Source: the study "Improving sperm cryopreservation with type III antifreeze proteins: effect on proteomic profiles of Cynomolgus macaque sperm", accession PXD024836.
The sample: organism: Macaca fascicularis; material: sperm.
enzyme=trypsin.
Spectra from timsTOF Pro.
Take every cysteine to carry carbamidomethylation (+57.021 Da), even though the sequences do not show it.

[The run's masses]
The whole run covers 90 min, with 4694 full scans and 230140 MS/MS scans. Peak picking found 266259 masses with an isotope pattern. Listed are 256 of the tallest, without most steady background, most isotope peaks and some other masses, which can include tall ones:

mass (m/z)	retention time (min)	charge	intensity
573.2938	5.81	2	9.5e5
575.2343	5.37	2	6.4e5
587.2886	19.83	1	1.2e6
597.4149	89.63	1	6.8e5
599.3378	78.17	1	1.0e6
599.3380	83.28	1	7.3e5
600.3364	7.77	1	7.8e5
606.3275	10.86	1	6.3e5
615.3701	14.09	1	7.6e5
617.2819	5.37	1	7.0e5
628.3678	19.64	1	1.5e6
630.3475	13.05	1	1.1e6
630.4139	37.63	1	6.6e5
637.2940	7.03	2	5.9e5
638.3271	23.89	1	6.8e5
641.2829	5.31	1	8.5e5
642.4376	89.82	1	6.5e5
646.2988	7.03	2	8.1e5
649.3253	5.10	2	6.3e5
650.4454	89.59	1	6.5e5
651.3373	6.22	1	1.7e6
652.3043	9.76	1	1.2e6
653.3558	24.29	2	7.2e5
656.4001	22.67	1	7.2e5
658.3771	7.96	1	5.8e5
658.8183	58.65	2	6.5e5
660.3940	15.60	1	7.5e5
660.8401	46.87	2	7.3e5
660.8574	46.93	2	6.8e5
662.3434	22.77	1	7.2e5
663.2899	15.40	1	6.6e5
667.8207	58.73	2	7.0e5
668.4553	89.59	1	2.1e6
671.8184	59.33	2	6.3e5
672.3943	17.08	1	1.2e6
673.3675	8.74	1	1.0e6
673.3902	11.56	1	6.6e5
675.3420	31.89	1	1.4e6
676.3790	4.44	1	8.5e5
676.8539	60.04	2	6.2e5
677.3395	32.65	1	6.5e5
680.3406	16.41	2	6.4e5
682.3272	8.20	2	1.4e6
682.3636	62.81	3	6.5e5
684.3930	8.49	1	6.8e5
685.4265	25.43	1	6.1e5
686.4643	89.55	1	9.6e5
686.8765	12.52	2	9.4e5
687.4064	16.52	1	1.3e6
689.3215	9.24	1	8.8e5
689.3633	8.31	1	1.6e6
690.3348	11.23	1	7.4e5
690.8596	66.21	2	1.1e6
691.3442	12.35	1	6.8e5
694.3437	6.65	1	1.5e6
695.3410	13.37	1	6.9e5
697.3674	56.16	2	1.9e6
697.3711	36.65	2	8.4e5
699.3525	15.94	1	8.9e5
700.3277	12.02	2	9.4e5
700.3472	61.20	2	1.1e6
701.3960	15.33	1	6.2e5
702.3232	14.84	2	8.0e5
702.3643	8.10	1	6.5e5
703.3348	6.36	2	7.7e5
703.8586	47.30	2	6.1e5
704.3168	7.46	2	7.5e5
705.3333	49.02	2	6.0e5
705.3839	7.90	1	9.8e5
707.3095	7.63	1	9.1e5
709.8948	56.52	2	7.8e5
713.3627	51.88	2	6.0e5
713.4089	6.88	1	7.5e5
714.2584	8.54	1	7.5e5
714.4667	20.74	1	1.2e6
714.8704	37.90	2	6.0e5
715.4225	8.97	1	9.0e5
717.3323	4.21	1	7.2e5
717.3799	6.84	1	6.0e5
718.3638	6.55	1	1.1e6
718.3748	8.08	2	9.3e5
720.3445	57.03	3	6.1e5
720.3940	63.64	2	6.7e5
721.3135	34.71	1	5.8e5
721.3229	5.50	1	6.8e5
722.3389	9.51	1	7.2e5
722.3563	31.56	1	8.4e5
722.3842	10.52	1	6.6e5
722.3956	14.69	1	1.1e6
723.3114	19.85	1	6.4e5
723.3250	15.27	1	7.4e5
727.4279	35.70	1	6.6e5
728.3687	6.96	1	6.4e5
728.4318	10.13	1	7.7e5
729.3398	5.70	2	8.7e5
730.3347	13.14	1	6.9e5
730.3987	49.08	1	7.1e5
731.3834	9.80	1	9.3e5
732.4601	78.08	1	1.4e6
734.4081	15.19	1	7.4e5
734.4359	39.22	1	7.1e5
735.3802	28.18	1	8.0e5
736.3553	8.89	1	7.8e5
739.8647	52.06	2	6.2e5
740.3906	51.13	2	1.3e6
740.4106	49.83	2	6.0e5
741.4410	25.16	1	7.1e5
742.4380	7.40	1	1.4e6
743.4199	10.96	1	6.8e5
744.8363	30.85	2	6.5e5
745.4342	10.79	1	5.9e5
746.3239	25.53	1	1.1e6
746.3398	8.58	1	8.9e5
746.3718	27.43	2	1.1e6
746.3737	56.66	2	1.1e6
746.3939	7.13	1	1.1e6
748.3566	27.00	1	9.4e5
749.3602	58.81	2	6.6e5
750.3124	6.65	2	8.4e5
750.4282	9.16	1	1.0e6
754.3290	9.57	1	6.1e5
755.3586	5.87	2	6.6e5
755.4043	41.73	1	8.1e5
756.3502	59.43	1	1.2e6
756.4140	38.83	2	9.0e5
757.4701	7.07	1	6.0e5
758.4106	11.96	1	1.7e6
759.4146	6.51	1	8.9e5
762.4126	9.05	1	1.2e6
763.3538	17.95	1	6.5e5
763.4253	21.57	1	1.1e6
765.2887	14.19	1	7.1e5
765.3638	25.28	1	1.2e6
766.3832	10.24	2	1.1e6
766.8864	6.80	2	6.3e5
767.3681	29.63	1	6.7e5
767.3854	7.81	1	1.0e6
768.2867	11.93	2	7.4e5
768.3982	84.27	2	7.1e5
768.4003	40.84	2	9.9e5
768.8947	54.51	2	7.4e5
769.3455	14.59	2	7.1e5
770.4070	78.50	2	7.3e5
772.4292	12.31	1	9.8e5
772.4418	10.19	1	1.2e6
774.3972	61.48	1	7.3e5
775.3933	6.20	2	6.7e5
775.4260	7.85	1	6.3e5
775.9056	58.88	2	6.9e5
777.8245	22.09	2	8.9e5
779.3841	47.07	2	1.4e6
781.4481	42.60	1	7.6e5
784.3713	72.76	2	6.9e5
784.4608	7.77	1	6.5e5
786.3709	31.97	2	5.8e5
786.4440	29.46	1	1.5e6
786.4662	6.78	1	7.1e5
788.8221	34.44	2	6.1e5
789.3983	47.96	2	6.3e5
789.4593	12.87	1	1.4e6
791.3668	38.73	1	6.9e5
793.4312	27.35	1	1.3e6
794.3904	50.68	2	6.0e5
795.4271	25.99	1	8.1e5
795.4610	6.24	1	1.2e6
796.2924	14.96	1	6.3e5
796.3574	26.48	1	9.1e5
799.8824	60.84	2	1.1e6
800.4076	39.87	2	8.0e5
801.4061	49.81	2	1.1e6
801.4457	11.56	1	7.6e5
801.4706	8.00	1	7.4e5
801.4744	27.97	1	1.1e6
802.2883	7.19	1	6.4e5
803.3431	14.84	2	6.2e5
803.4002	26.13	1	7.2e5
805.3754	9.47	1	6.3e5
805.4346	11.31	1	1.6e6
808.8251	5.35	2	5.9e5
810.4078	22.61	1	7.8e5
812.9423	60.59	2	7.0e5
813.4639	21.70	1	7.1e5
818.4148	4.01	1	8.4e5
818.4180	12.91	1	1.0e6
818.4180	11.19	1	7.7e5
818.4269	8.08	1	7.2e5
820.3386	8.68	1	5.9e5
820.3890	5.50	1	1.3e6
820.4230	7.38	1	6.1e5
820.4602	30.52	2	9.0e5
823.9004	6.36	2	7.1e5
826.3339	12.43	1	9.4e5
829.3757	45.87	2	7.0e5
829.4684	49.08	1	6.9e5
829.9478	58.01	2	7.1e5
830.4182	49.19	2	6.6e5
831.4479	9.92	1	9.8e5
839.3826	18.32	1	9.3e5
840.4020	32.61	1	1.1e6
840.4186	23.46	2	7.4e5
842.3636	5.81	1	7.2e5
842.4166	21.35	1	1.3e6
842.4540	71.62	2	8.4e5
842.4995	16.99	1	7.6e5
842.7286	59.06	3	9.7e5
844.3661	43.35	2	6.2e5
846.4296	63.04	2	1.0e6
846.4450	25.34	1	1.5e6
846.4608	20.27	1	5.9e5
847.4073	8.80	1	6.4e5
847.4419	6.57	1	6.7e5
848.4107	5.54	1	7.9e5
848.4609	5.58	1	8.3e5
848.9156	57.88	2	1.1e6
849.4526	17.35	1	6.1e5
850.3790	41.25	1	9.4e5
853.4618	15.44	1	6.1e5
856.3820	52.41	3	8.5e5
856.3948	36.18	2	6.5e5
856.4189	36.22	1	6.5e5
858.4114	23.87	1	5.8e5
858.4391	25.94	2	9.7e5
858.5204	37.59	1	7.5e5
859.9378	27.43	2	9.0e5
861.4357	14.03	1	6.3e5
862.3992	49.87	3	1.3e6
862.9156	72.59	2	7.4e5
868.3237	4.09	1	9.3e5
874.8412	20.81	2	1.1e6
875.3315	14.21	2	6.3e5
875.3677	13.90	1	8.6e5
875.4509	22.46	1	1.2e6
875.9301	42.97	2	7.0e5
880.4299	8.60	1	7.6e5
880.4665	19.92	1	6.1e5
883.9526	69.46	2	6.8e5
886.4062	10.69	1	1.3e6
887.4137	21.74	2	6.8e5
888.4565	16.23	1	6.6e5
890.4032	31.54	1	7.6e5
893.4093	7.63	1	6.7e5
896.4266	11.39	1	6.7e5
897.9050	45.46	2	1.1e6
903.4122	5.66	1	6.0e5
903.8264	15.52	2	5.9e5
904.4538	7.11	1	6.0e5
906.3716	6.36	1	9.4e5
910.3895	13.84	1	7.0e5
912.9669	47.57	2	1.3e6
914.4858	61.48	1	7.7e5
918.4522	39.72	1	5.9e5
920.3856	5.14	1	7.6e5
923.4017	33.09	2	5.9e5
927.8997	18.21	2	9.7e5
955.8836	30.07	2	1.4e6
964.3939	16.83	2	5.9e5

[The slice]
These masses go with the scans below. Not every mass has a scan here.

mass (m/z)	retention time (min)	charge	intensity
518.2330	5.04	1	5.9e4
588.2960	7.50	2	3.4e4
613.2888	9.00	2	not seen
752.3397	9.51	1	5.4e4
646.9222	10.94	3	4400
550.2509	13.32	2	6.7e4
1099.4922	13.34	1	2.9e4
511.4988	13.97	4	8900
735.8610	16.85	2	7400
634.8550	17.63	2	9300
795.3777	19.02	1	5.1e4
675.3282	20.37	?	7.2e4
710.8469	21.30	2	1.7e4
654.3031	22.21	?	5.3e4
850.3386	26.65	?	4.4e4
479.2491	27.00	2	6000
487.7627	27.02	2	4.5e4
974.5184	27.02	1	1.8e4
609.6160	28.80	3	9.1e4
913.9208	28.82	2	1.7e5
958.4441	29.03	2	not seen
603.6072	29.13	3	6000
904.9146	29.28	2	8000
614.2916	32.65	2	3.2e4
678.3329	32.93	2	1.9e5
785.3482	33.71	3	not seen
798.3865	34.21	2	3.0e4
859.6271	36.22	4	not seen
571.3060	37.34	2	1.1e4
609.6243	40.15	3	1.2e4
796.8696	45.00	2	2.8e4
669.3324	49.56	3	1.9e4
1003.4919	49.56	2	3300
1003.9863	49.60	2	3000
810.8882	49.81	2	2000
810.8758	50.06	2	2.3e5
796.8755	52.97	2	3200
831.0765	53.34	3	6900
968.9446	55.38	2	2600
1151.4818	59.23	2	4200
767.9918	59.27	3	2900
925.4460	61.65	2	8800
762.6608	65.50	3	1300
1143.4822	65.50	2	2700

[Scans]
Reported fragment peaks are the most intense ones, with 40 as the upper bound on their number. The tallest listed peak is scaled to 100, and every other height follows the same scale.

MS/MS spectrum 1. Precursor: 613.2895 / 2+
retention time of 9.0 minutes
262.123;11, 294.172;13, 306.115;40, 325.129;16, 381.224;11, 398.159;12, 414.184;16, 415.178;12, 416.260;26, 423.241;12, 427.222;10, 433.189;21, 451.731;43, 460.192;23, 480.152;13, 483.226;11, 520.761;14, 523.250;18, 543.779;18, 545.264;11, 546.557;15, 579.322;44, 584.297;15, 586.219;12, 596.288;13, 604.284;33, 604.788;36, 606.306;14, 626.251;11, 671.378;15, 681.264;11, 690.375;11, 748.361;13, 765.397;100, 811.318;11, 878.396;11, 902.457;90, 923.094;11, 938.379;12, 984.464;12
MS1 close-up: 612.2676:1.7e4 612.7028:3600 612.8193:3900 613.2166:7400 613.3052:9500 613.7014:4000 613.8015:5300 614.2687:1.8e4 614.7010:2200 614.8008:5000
Match: EGHHWYQLR, probability 99%
Peak assignments: 416.260 y3; 579.322 y4; 765.397 y5; 902.457 y6; 451.731 y6(2+); 938.379 b7; 748.361 y5-17; 306.115 b3-18; 604.284 precursor-18(2+); 604.788 precursor-17(2+)

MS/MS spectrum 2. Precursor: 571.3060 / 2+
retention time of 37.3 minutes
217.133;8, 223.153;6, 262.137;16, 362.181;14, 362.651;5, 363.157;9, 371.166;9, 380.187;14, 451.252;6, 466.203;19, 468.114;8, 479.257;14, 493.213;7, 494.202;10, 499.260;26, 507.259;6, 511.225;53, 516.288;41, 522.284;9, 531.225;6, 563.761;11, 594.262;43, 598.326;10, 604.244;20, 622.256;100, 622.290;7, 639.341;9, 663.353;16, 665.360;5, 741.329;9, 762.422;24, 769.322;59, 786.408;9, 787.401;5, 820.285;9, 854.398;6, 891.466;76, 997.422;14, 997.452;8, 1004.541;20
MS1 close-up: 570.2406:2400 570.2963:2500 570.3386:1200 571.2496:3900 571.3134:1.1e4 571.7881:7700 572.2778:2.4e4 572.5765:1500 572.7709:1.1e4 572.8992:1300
Match: HIEVFPPFR, probability 99%
Peak assignments: 516.288 y4; 663.353 y5; 762.422 y6; 891.466 y7; 1004.541 y8; 380.187 b3; 479.257 b4; 499.260 y4-17; 362.181 b3-18; 223.153 a2

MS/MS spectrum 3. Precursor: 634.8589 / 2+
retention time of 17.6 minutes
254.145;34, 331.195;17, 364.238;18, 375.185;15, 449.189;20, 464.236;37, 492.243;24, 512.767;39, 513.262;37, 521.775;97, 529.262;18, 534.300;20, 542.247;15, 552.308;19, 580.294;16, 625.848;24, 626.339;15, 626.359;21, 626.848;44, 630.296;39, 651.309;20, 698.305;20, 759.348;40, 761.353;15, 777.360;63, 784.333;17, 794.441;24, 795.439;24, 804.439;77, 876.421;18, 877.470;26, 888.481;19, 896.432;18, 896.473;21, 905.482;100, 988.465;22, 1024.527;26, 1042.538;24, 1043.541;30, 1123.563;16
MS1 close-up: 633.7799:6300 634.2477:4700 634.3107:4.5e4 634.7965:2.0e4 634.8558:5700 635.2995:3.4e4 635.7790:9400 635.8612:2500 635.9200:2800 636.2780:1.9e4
Match: LIHTSLETLNK, probability 99%
Peak assignments: 804.439 y7; 905.482 y8; 1042.538 y9; 521.775 y9(2+); 552.308 b5; 794.441 b7; 1024.527 y9-18; 512.767 y9-18(2+); 513.262 y9-17(2+); 534.300 b5-18; 877.470 b8-18; 625.848 precursor-18(2+); 626.339 precursor-17(2+); 795.439 b7+i; 1043.541 y9+i

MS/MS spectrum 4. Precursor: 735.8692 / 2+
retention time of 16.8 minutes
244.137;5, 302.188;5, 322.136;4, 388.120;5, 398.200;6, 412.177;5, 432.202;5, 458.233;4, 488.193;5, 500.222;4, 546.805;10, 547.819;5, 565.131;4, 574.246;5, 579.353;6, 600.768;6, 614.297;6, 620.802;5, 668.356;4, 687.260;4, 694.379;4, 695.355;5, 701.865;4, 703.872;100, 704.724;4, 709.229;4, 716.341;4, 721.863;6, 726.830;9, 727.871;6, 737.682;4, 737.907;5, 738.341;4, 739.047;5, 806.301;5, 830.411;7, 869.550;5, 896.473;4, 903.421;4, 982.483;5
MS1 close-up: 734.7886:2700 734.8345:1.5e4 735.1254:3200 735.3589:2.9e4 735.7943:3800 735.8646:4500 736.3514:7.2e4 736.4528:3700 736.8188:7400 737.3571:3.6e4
Match: QLQAAERGDAQQR, probability 60%
Peak assignments: 830.411 y7

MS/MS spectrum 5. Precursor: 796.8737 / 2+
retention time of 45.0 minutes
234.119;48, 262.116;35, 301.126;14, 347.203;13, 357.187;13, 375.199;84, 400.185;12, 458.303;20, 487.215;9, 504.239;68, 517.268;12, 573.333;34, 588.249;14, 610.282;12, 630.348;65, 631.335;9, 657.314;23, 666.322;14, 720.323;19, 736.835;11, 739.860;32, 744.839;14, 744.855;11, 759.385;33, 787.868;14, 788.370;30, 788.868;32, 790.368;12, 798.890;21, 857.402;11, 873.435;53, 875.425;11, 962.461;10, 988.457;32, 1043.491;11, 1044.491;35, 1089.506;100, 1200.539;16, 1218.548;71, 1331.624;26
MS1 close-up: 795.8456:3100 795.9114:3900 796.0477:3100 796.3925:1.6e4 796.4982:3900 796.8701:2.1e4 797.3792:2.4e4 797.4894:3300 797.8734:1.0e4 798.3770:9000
Match: NFLETDNEGN[Deamidated]GILR, probability 80%; NFIETDNEGN[Deamidated]GILR, probability 15%
Peak assignments under the best match: 458.303 y4; 573.333 y5; 630.348 y6; 759.385 y7; 873.435 y8; 988.457 y9; 1089.506 y10; 1218.548 y11; 1331.624 y12; 666.322 y12(2+); 739.860 y13(2+); 262.116 b2; 375.199 b3; 504.239 b4; 720.323 b6; 1200.539 y11-18; 657.314 y12-18(2+); 357.187 b3-18; 487.215 b4-17; 234.119 a2; 347.203 a3; 787.868 precursor-18(2+); 788.370 precursor-17(2+); 788.868 precursor-17(2+)+i

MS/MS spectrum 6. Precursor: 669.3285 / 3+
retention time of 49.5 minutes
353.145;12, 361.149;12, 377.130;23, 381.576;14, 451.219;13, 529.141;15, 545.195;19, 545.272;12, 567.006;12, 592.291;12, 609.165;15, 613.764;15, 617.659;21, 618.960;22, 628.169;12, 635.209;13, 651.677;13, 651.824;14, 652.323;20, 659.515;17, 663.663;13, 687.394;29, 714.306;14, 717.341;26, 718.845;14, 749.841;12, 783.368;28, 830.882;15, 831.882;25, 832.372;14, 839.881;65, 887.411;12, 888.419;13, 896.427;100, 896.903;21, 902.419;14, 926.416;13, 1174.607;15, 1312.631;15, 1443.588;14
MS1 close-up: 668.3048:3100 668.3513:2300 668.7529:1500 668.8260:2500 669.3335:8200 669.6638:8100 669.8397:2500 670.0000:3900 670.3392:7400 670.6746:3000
Match: TILNMMEENDKLENIAK, probability 90%
Peak assignments: 687.394 y6; 651.824 y11(2+); 717.341 y12(2+); 839.881 y14(2+); 896.427 y15(2+); 830.882 y14-18(2+); 887.411 y15-18(2+); 652.323 y11(2+)+i

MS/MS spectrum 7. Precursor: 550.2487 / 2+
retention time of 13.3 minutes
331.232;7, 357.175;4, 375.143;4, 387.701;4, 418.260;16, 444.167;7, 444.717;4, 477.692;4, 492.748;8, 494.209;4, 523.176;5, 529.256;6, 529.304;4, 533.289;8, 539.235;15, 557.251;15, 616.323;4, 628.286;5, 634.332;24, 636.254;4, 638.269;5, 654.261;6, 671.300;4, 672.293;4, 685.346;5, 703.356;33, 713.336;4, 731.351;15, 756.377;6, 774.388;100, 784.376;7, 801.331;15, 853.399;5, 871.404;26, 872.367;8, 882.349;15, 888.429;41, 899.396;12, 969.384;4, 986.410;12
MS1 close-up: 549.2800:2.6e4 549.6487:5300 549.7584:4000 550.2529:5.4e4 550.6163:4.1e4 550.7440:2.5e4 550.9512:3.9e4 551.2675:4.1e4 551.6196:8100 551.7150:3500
Match: INAS[Phospho]TDSLAK, probability 98%
Peak assignments: 331.232 y3; 418.260 y4; 533.289 y5; 634.332 y6; 801.331 y7; 872.367 y8; 986.410 y9; 882.349 b8; 616.323 y6-18; 703.356 y7-98; 774.388 y8-98; 387.701 y8-98(2+); 888.429 y9-98; 969.384 y9-17; 444.717 y9-98(2+); 671.300 b7-98; 784.376 b8-98

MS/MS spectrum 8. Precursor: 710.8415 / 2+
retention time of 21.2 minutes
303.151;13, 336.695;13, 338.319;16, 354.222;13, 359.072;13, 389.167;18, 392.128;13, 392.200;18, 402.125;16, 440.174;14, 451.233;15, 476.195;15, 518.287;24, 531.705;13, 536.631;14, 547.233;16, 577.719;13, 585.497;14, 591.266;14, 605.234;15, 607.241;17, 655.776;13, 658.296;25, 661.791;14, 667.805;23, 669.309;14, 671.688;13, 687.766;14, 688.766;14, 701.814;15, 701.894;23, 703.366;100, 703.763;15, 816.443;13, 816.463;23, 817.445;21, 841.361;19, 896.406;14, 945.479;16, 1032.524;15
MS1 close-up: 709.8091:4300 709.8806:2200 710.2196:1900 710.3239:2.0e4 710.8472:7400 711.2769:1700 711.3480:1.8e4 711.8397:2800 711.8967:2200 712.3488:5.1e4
Match: SSVDSEIGQTEIR, probability 90%
Peak assignments: 518.287 y4; 703.366 y6; 816.463 y7; 945.479 y8; 1032.524 y9; 389.167 b4; 476.195 b5; 605.234 b6

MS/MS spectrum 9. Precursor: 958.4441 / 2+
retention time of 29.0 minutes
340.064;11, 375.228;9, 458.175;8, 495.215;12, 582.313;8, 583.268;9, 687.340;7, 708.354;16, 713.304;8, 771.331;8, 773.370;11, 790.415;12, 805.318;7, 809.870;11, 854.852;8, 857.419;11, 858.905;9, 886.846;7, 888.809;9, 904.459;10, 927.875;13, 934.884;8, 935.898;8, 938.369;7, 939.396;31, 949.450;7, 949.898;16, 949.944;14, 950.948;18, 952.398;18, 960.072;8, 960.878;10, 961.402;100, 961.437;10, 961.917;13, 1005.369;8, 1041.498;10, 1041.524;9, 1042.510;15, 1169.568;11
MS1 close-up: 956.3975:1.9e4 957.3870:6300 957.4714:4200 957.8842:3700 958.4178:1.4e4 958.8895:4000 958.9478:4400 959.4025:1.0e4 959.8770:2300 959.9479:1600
Match: EAGNEFVQHNTWQLSR, probability 90%
Peak assignments: 375.228 y3; 790.415 y6; 904.459 y7; 1041.524 y8; 1169.568 y9; 708.354 y11(2+); 771.331 b13(2+); 773.370 y6-17; 949.450 precursor-18(2+); 949.944 precursor-17(2+)

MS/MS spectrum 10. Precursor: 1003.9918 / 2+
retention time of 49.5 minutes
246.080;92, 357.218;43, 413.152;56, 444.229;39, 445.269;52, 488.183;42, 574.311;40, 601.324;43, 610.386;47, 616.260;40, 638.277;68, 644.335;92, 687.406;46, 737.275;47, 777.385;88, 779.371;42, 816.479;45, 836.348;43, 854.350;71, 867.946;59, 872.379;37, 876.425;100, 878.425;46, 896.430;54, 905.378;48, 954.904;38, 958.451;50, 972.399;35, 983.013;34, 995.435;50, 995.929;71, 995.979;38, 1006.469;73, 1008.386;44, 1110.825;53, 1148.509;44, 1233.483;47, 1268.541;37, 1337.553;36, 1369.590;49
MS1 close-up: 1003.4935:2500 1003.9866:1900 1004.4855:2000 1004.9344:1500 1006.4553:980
Match: TILNMMEENDKLENIAK as its M+1 isotope, probability 70%
Peak assignments: 445.269 y4; 574.311 y5; 687.406 y6; 896.430 y15(2+)

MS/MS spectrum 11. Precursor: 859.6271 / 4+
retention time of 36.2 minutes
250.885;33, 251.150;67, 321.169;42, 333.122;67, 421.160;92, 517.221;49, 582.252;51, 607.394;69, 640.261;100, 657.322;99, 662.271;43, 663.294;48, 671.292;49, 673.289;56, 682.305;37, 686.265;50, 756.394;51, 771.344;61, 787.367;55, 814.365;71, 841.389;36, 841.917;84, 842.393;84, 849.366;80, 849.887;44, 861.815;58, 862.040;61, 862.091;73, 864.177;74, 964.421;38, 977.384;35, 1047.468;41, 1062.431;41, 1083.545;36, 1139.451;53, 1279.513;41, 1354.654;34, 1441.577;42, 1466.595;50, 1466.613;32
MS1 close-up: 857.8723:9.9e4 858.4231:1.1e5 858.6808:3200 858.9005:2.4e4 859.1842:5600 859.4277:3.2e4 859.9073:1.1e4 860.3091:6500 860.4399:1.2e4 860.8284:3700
Match: unidentified

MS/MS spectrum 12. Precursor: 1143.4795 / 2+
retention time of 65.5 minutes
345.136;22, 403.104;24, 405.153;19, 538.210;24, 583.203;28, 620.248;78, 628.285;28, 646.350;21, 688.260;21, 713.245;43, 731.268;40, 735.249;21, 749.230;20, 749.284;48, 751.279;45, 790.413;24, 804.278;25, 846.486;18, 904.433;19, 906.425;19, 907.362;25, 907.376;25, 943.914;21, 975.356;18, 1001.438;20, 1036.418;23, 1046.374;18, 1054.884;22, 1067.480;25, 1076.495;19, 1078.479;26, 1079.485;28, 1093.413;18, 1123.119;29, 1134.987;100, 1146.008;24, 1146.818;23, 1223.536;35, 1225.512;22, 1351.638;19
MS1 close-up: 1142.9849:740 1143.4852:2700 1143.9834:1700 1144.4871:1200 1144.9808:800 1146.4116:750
Match: MCINTEWGAFGDDGSLEDIR, probability 90%
Peak assignments: 904.433 y8; 1076.495 y10; 1223.536 y11; 1351.638 y13; 405.153 b3; 620.248 b5; 749.284 b6; 1001.438 y9-18; 731.268 b6-18; 975.356 b8-17; 1134.987 precursor-17(2+); 345.136 int(NTE)

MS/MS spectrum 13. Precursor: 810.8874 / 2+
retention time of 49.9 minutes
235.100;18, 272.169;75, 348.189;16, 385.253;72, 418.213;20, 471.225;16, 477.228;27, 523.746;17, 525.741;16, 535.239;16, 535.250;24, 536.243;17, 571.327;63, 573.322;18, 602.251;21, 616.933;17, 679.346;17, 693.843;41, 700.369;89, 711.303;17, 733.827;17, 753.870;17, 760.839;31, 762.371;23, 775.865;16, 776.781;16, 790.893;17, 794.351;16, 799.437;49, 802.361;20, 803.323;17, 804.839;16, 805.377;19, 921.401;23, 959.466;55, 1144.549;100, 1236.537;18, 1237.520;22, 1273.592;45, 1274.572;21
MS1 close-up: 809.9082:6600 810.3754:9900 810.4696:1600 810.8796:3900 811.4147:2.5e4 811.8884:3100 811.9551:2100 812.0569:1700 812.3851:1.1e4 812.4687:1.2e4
Match: AYLEGQCVEWLPR, probability 99%
Peak assignments: 272.169 y2; 385.253 y3; 571.327 y4; 700.369 y5; 799.437 y6; 959.466 y7; 1144.549 y9; 1273.592 y10; 693.843 y11(2+); 348.189 b3; 477.228 b4; 921.401 b8; 1236.537 b10; 471.225 y7-18(2+); 802.361 precursor-17(2+)

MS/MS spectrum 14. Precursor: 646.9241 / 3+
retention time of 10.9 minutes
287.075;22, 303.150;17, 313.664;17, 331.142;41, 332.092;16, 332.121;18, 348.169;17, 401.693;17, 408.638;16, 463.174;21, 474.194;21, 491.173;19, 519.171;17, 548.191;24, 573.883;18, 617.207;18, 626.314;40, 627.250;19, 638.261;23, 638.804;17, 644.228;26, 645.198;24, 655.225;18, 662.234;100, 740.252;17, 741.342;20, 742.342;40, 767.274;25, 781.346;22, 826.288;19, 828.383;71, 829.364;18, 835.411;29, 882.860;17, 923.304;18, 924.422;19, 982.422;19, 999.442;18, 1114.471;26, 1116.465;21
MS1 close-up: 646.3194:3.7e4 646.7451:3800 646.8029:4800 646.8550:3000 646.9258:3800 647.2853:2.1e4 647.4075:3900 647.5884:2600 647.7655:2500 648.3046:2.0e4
Match: CGLCGNYDGNSDNDHLK, probability 99%
Peak assignments: 626.314 y5; 313.664 y5(2+); 741.342 y6; 828.383 y7; 999.442 y9; 1114.471 y10; 331.142 b3; 491.173 b4; 548.191 b5; 662.234 b6; 924.422 y8-18; 982.422 y9-17; 644.228 b6-18; 645.198 b6-17; 923.304 b8-17; 303.150 a3; 463.174 a4

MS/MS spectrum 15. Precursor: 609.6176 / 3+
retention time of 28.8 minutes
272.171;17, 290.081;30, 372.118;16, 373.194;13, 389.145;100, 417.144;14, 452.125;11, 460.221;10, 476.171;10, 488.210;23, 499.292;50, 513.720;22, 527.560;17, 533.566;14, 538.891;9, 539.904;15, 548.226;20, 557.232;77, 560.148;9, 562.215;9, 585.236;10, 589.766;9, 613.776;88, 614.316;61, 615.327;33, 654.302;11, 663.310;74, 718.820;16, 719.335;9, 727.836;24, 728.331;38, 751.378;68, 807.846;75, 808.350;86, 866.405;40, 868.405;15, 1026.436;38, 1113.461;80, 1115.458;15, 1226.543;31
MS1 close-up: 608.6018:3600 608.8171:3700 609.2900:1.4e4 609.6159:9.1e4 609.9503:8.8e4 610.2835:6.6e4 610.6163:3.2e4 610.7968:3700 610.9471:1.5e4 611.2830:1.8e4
Match: IVCEVLSCDHN[Deamidated]GGLPR, probability 99%
Peak assignments: 272.171 y2; 499.292 y5; 614.316 y6; 751.378 y7; 866.405 y8; 1026.436 y9; 513.720 y9(2+); 1113.461 y10; 557.232 y10(2+); 1226.543 y11; 613.776 y11(2+); 663.310 y12(2+); 727.836 y13(2+); 807.846 y14(2+); 548.226 y10-18(2+); 654.302 y12-18(2+); 718.820 y13-18(2+); 389.145 int(VCE); 460.221 int(VLSC); 488.210 int(VCEV); 808.350 y14(2+)+i

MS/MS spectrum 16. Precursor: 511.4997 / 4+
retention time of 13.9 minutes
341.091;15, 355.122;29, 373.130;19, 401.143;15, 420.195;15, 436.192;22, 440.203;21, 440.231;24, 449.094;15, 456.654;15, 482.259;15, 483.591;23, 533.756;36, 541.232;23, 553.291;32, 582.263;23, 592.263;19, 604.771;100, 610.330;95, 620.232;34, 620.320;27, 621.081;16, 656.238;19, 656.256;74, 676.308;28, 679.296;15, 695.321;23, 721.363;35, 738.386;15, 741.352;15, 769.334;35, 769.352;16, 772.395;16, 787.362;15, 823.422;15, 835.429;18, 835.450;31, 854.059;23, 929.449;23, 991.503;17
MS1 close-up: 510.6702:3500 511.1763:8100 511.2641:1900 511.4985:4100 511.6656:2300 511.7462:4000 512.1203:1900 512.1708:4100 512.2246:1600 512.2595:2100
Match: unidentified

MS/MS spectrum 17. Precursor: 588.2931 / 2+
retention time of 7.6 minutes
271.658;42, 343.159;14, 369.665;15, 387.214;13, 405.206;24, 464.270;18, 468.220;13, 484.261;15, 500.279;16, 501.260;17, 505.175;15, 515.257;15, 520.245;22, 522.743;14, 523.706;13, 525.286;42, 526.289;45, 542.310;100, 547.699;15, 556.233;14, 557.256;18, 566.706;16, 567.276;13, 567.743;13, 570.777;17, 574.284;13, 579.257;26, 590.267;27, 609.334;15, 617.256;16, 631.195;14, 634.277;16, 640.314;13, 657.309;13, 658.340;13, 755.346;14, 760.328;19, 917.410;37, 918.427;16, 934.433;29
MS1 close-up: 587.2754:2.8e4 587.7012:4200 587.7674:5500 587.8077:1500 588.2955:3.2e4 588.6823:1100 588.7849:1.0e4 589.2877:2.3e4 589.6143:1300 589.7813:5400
Match: LQYNDPNRR, probability 30%
Peak assignments: 542.310 y4; 271.658 y4(2+); 934.433 y7; 405.206 b3; 634.277 b5; 525.286 y4-17; 640.314 y5-17; 917.410 y7-17; 522.743 y8-18(2+); 617.256 b5-17

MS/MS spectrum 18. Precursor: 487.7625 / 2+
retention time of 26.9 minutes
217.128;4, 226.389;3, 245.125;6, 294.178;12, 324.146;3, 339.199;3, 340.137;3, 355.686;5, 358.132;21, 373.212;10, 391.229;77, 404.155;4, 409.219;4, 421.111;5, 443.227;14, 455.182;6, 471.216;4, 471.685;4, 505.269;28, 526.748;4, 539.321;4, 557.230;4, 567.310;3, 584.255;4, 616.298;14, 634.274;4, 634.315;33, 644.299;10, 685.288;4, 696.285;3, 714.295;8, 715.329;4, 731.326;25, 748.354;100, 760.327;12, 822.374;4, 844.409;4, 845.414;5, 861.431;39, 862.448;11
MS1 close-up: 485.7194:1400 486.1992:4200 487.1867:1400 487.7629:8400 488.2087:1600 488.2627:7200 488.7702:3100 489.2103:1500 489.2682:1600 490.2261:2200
Match: LLNENPFK, probability 99%
Peak assignments: 294.178 y2; 391.229 y3; 505.269 y4; 634.315 y5; 748.354 y6; 861.431 y7; 616.298 y5-18; 731.326 y6-17; 844.409 y7-17; 245.125 int(PF); 358.132 int(NEN); 455.182 int(NENP); 471.216 int(LNEN)

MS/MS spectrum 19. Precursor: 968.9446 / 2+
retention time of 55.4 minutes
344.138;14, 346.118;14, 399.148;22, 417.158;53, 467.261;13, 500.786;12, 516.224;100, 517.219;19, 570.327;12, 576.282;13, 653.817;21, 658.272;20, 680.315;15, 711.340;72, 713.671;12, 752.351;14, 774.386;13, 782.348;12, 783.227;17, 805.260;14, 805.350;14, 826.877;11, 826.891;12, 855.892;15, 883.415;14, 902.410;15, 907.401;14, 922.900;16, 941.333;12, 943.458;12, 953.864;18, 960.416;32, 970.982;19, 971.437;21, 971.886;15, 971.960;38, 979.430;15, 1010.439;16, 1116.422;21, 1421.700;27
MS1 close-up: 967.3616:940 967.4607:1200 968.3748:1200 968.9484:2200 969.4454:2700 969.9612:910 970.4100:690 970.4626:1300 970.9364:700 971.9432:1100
Match: DATEVPFSIATDNLQCR, probability 35%
Peak assignments: 576.282 y4; 805.350 y6; 1421.700 y12; 711.340 y12(2+); 417.158 b4; 516.224 b5; 960.416 y8-17; 653.817 y11-18(2+); 752.351 y13-17(2+); 399.148 b4-18

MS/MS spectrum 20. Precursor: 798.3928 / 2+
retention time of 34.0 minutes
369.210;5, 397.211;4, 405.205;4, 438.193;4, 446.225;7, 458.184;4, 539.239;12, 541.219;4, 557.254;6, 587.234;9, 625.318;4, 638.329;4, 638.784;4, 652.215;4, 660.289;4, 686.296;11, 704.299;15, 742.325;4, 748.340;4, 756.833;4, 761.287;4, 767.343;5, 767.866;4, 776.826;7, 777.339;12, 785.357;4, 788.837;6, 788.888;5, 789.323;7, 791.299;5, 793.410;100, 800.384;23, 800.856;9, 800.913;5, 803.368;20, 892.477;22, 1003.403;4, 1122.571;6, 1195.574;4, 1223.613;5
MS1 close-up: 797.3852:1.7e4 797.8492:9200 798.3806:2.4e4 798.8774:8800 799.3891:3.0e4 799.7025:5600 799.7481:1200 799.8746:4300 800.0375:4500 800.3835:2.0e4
Match: VEGSTTEVPEGLQLH, probability 90%
Peak assignments: 793.410 y7; 397.211 y7(2+); 892.477 y8; 1122.571 y10; 1223.613 y11; 704.299 b7; 803.368 b8; 557.254 b6-18; 686.296 b7-18; 785.357 b8-18

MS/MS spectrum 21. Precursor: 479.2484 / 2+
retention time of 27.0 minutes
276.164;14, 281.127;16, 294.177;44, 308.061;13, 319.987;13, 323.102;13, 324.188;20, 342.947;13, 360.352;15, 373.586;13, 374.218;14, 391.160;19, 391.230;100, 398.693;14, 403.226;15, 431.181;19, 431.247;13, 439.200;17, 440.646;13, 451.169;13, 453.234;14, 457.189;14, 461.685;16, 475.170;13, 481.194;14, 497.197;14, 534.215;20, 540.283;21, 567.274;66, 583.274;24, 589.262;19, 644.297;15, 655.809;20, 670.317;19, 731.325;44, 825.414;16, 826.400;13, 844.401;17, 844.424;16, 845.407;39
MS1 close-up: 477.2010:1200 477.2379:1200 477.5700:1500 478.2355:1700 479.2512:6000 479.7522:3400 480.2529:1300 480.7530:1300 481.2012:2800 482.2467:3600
Match: LLN[Ammonia-loss]ENPFK, probability 40%; LLNEN[Ammonia-loss]PFK, probability 20%
Peak assignments under the best match: 294.177 y2; 391.230 y3; 731.325 y6; 844.424 y7; 324.188 b3; 453.234 b4; 567.274 b5; 826.400 y7-18

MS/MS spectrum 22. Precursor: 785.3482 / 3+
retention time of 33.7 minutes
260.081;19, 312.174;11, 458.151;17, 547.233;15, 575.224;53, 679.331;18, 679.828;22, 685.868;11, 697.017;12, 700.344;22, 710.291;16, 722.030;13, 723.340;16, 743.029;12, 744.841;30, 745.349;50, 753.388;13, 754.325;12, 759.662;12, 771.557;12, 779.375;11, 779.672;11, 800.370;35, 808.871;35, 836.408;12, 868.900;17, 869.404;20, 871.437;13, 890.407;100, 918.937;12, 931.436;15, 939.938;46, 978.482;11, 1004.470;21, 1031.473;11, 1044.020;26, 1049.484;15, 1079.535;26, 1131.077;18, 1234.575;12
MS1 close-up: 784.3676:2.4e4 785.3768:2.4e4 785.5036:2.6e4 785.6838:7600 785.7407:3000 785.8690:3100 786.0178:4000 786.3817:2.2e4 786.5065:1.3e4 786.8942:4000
Match: SGDSEVYQMGDVSQK[Carbamyl]TTWHR, probability 35%
Peak assignments: 312.174 y2; 700.344 y5; 871.437 y6; 679.331 y11(2+); 744.841 y12(2+); 808.871 y13(2+); 890.407 y14(2+); 939.938 y15(2+); 1004.470 y16(2+); 260.081 b3; 575.224 b6; 800.370 y13-17(2+); 931.436 y15-17(2+); 458.151 b5-18; 547.233 a6; 779.672 precursor-17(3+); 679.828 y11(2+)+i; 745.349 y12(2+)+i

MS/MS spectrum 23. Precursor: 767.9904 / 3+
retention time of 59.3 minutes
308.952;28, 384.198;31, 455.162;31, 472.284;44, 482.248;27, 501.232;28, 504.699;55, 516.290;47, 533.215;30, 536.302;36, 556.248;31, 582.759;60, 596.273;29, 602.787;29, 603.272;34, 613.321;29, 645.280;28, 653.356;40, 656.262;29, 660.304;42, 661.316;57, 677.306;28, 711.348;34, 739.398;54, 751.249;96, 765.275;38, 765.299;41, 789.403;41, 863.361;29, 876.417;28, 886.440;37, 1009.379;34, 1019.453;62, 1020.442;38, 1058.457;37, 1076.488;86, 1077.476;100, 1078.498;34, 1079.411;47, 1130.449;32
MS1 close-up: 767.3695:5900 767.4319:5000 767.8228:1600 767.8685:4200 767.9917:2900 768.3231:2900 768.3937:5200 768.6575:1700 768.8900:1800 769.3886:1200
Match: M[Oxidation]CINTEWGAFGDDGSLEDIR, probability 90%
Peak assignments: 789.403 y7; 1019.453 y9; 1076.488 y10; 765.299 b6; 1079.411 b9; 886.440 y8-18; 501.232 y9-18(2+); 1058.457 y10-18; 603.272 y11-18(2+)

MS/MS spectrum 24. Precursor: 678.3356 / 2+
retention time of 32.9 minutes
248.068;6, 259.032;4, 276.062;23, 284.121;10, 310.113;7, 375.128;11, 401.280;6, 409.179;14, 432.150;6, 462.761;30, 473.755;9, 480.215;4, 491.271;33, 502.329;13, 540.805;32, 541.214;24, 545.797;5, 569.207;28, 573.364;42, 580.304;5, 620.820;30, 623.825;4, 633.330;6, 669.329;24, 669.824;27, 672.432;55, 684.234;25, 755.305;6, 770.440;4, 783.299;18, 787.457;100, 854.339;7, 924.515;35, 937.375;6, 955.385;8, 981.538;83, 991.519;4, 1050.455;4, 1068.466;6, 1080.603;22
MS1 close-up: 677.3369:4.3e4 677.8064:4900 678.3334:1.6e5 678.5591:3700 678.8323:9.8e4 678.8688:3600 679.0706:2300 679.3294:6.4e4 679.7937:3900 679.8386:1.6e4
Match: DCVGHDVATLLR, probability 99%
Peak assignments: 401.280 y3; 502.329 y4; 573.364 y5; 672.432 y6; 787.457 y7; 924.515 y8; 462.761 y8(2+); 981.538 y9; 491.271 y9(2+); 1080.603 y10; 540.805 y10(2+); 620.820 y11(2+); 276.062 b2; 375.128 b3; 432.150 b4; 569.207 b5; 684.234 b6; 783.299 b7; 854.339 b8; 955.385 b9; 1068.466 b10; 937.375 b9-18; 1050.455 b10-18; 248.068 a2; 541.214 a5; 755.305 a7; 669.329 precursor-18(2+); 669.824 precursor-17(2+); 310.113 int(GHD); 409.179 int(VGHD)

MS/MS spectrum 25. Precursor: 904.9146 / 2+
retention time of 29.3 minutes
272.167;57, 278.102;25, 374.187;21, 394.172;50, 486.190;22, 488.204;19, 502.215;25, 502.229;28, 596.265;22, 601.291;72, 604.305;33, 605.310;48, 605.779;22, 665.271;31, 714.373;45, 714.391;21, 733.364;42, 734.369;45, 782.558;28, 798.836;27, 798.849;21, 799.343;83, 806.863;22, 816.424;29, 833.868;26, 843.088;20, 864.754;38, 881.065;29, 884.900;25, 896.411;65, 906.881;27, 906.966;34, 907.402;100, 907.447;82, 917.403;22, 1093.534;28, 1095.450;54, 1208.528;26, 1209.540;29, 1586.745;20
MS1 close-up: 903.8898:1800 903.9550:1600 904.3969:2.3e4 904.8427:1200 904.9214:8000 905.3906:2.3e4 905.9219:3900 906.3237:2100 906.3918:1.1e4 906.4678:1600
Match: IVCEVLSCDHN[Ammonia-loss]GGLPR, probability 35%
Peak assignments: 272.167 y2; 733.364 y7; 1095.450 y10; 1208.528 y11; 798.849 y14(2+); 502.229 b4; 601.291 b5; 714.391 b6; 596.265 y11-17(2+); 896.411 precursor-17(2+); 1209.540 y11+i

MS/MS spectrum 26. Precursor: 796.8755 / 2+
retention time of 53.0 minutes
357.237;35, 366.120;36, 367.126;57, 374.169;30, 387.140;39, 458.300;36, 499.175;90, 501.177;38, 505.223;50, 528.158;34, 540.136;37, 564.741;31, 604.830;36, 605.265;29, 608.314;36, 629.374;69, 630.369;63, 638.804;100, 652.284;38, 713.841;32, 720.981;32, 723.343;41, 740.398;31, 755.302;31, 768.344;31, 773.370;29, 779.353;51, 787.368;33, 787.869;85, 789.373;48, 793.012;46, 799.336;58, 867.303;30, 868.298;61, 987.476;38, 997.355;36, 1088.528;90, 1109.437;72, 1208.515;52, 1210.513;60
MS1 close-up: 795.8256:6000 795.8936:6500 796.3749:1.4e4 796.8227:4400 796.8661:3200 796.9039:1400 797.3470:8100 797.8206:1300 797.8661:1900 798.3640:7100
Match: N[Deamidated]FLETDNEGNGILR, probability 55%; N[Deamidated]FIETDNEGNGILR, probability 10%
Peak assignments under the best match: 458.300 y4; 629.374 y6; 987.476 y9; 1088.528 y10; 505.223 b4; 740.398 y7-18; 787.869 precursor-18(2+)

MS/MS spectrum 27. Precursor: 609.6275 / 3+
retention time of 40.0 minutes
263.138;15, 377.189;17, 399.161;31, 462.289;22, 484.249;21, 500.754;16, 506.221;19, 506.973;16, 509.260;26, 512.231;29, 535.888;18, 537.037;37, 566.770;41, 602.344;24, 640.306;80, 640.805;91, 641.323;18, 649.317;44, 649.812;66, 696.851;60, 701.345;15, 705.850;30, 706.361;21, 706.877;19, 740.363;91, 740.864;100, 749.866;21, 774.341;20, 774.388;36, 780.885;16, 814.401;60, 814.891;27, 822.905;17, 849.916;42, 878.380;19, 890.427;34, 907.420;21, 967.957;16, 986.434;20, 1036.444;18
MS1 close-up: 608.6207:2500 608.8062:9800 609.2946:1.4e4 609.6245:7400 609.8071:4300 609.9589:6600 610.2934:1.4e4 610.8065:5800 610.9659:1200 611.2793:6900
Match: no confident match

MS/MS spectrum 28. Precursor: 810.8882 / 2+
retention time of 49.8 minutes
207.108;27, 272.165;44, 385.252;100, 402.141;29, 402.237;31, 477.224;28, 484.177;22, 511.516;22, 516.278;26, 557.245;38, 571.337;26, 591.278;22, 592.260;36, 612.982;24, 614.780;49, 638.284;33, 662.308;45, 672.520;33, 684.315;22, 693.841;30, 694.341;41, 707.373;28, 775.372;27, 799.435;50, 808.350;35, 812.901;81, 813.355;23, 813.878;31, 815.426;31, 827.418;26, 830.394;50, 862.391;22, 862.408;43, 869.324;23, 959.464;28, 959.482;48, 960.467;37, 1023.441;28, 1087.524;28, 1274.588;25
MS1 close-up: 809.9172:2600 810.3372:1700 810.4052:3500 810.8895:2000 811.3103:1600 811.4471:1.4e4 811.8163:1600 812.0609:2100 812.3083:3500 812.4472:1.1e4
The same precursor as scan 13 and at about the same time. The peaks in common include scan 13's b4, y2, y3, y4, y6, y7 and y11(2+).
Match: AYLEGQCVEWLPR, probability 99%
Peak assignments: 272.165 y2; 385.252 y3; 571.337 y4; 799.435 y6; 959.482 y7; 1087.524 y8; 693.841 y11(2+); 775.372 y12(2+); 477.224 b4; 662.308 b6; 207.108 a2; 694.341 y11(2+)+i

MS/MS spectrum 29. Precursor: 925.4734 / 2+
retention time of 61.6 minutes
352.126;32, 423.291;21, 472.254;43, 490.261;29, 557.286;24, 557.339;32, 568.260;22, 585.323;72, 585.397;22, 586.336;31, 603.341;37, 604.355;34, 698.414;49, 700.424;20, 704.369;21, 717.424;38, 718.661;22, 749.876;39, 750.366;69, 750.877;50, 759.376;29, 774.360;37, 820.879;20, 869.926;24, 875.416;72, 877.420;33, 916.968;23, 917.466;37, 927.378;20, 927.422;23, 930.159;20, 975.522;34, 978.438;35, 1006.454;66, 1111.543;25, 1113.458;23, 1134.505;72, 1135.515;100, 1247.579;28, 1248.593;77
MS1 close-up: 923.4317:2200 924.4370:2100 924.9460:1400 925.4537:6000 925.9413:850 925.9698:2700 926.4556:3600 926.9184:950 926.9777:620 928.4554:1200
Match: LFQTIIQMTQNEDLR, probability 90%
Peak assignments: 774.360 y6; 875.416 y7; 1006.454 y8; 1134.505 y9; 1247.579 y10; 490.261 b4; 603.341 b5; 975.522 b8; 472.254 b4-18; 585.323 b5-18; 698.414 b6-18; 916.968 precursor-17(2+); 917.466 precursor-17(2+)+i; 1135.515 y9+i

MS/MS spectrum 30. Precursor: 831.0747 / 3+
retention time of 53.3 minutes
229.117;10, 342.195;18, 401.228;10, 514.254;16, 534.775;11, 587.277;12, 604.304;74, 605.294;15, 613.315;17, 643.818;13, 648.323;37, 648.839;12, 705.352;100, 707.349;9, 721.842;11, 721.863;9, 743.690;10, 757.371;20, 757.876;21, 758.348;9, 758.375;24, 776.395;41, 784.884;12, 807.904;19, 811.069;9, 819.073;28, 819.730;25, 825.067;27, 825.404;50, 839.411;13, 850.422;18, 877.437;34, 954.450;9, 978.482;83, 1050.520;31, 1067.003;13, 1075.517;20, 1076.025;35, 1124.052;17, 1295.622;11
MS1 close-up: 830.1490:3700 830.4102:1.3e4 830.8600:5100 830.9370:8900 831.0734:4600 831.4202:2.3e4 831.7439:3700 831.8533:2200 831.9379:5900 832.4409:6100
Match: DLLN[Deamidated]GVKPQDVDFATTATPTQMK, probability 95%
Peak assignments: 604.304 y5; 705.352 y6; 776.395 y7; 877.437 y8; 978.482 y9; 1075.517 y20(2+); 229.117 b2; 342.195 b3; 514.254 b5; 613.315 b6; 1295.622 b12; 648.323 b12(2+); 721.863 b13(2+); 757.371 b14(2+); 807.904 b15(2+); 587.277 y5-17; 758.375 y7-18; 1067.003 y20-17(2+); 825.067 precursor-18(3+); 825.404 precursor-17(3+); 757.876 b14(2+)+i; 1076.025 y20(2+)+i

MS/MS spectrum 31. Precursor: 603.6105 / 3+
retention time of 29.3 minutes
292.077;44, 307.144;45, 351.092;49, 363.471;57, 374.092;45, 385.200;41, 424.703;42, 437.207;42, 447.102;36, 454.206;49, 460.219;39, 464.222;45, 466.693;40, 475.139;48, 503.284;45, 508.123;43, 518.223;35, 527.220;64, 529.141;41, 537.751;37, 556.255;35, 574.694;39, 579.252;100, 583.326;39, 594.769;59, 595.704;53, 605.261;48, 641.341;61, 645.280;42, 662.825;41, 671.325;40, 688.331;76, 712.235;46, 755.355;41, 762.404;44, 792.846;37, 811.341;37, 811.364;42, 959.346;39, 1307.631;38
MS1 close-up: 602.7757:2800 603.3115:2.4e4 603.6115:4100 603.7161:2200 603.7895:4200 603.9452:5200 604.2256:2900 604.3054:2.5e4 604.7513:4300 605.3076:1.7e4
Match: unassigned

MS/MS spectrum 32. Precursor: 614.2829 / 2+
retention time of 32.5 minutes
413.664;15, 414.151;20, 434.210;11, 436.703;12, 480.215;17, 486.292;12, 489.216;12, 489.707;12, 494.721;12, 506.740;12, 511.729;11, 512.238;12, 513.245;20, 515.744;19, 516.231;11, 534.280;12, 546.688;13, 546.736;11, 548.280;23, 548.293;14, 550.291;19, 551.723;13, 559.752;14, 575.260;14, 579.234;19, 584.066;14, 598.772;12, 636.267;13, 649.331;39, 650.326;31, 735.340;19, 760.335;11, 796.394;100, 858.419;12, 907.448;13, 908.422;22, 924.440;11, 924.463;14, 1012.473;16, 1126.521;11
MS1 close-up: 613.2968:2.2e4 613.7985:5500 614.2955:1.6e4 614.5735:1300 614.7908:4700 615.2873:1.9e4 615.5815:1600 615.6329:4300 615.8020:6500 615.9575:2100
Match: TDSQFTELMR, probability 99%
Peak assignments: 548.280 y4; 649.331 y5; 796.394 y6; 924.463 y7; 1126.521 y9; 579.234 b5; 414.151 b4-18

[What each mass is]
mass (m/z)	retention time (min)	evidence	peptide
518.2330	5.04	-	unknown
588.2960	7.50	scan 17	LQYNDPNRR (only a guess)
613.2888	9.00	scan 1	EGHHWYQLR
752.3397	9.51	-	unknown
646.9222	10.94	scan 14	CGLCGNYDGNSDNDHLK
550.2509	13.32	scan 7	INAS[Phospho]TDSLAK
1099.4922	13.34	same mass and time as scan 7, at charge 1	INAS[Phospho]TDSLAK
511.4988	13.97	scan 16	unknown
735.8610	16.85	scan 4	QLQAAERGDAQQR (uncertain)
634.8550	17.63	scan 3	LIHTSLETLNK
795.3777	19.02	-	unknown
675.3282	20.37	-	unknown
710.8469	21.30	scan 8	SSVDSEIGQTEIR
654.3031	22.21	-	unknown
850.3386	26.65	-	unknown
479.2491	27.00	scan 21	LLN[Ammonia-loss]ENPFK (only a guess)
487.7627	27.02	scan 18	LLNENPFK
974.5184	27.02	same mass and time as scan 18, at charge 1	LLNENPFK
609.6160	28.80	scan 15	IVCEVLSCDHN[Deamidated]GGLPR
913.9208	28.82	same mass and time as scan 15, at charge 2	IVCEVLSCDHN[Deamidated]GGLPR
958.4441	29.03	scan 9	EAGNEFVQHNTWQLSR
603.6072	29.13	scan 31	unknown
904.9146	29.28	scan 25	IVCEVLSCDHN[Ammonia-loss]GGLPR (only a guess)
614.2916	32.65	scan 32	TDSQFTELMR
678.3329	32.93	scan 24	DCVGHDVATLLR
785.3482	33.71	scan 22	SGDSEVYQMGDVSQK[Carbamyl]TTWHR (only a guess)
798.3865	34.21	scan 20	VEGSTTEVPEGLQLH
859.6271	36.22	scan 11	unknown
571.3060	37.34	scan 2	HIEVFPPFR
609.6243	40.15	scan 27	unknown
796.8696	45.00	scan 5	NFLETDNEGN[Deamidated]GILR (I or L uncertain)
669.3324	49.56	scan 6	TILNMMEENDKLENIAK
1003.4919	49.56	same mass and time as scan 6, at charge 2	TILNMMEENDKLENIAK
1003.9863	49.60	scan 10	TILNMMEENDKLENIAK as its M+1 isotope (uncertain)
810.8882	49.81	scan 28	AYLEGQCVEWLPR
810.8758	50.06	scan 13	AYLEGQCVEWLPR
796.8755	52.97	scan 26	N[Deamidated]FLETDNEGNGILR (uncertain)
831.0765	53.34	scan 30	DLLN[Deamidated]GVKPQDVDFATTATPTQMK
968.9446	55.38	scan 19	DATEVPFSIATDNLQCR (only a guess)
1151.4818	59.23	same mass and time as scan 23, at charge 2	M[Oxidation]CINTEWGAFGDDGSLEDIR
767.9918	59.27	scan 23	M[Oxidation]CINTEWGAFGDDGSLEDIR
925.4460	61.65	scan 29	LFQTIIQMTQNEDLR
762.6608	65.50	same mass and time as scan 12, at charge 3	MCINTEWGAFGDDGSLEDIR
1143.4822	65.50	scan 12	MCINTEWGAFGDDGSLEDIR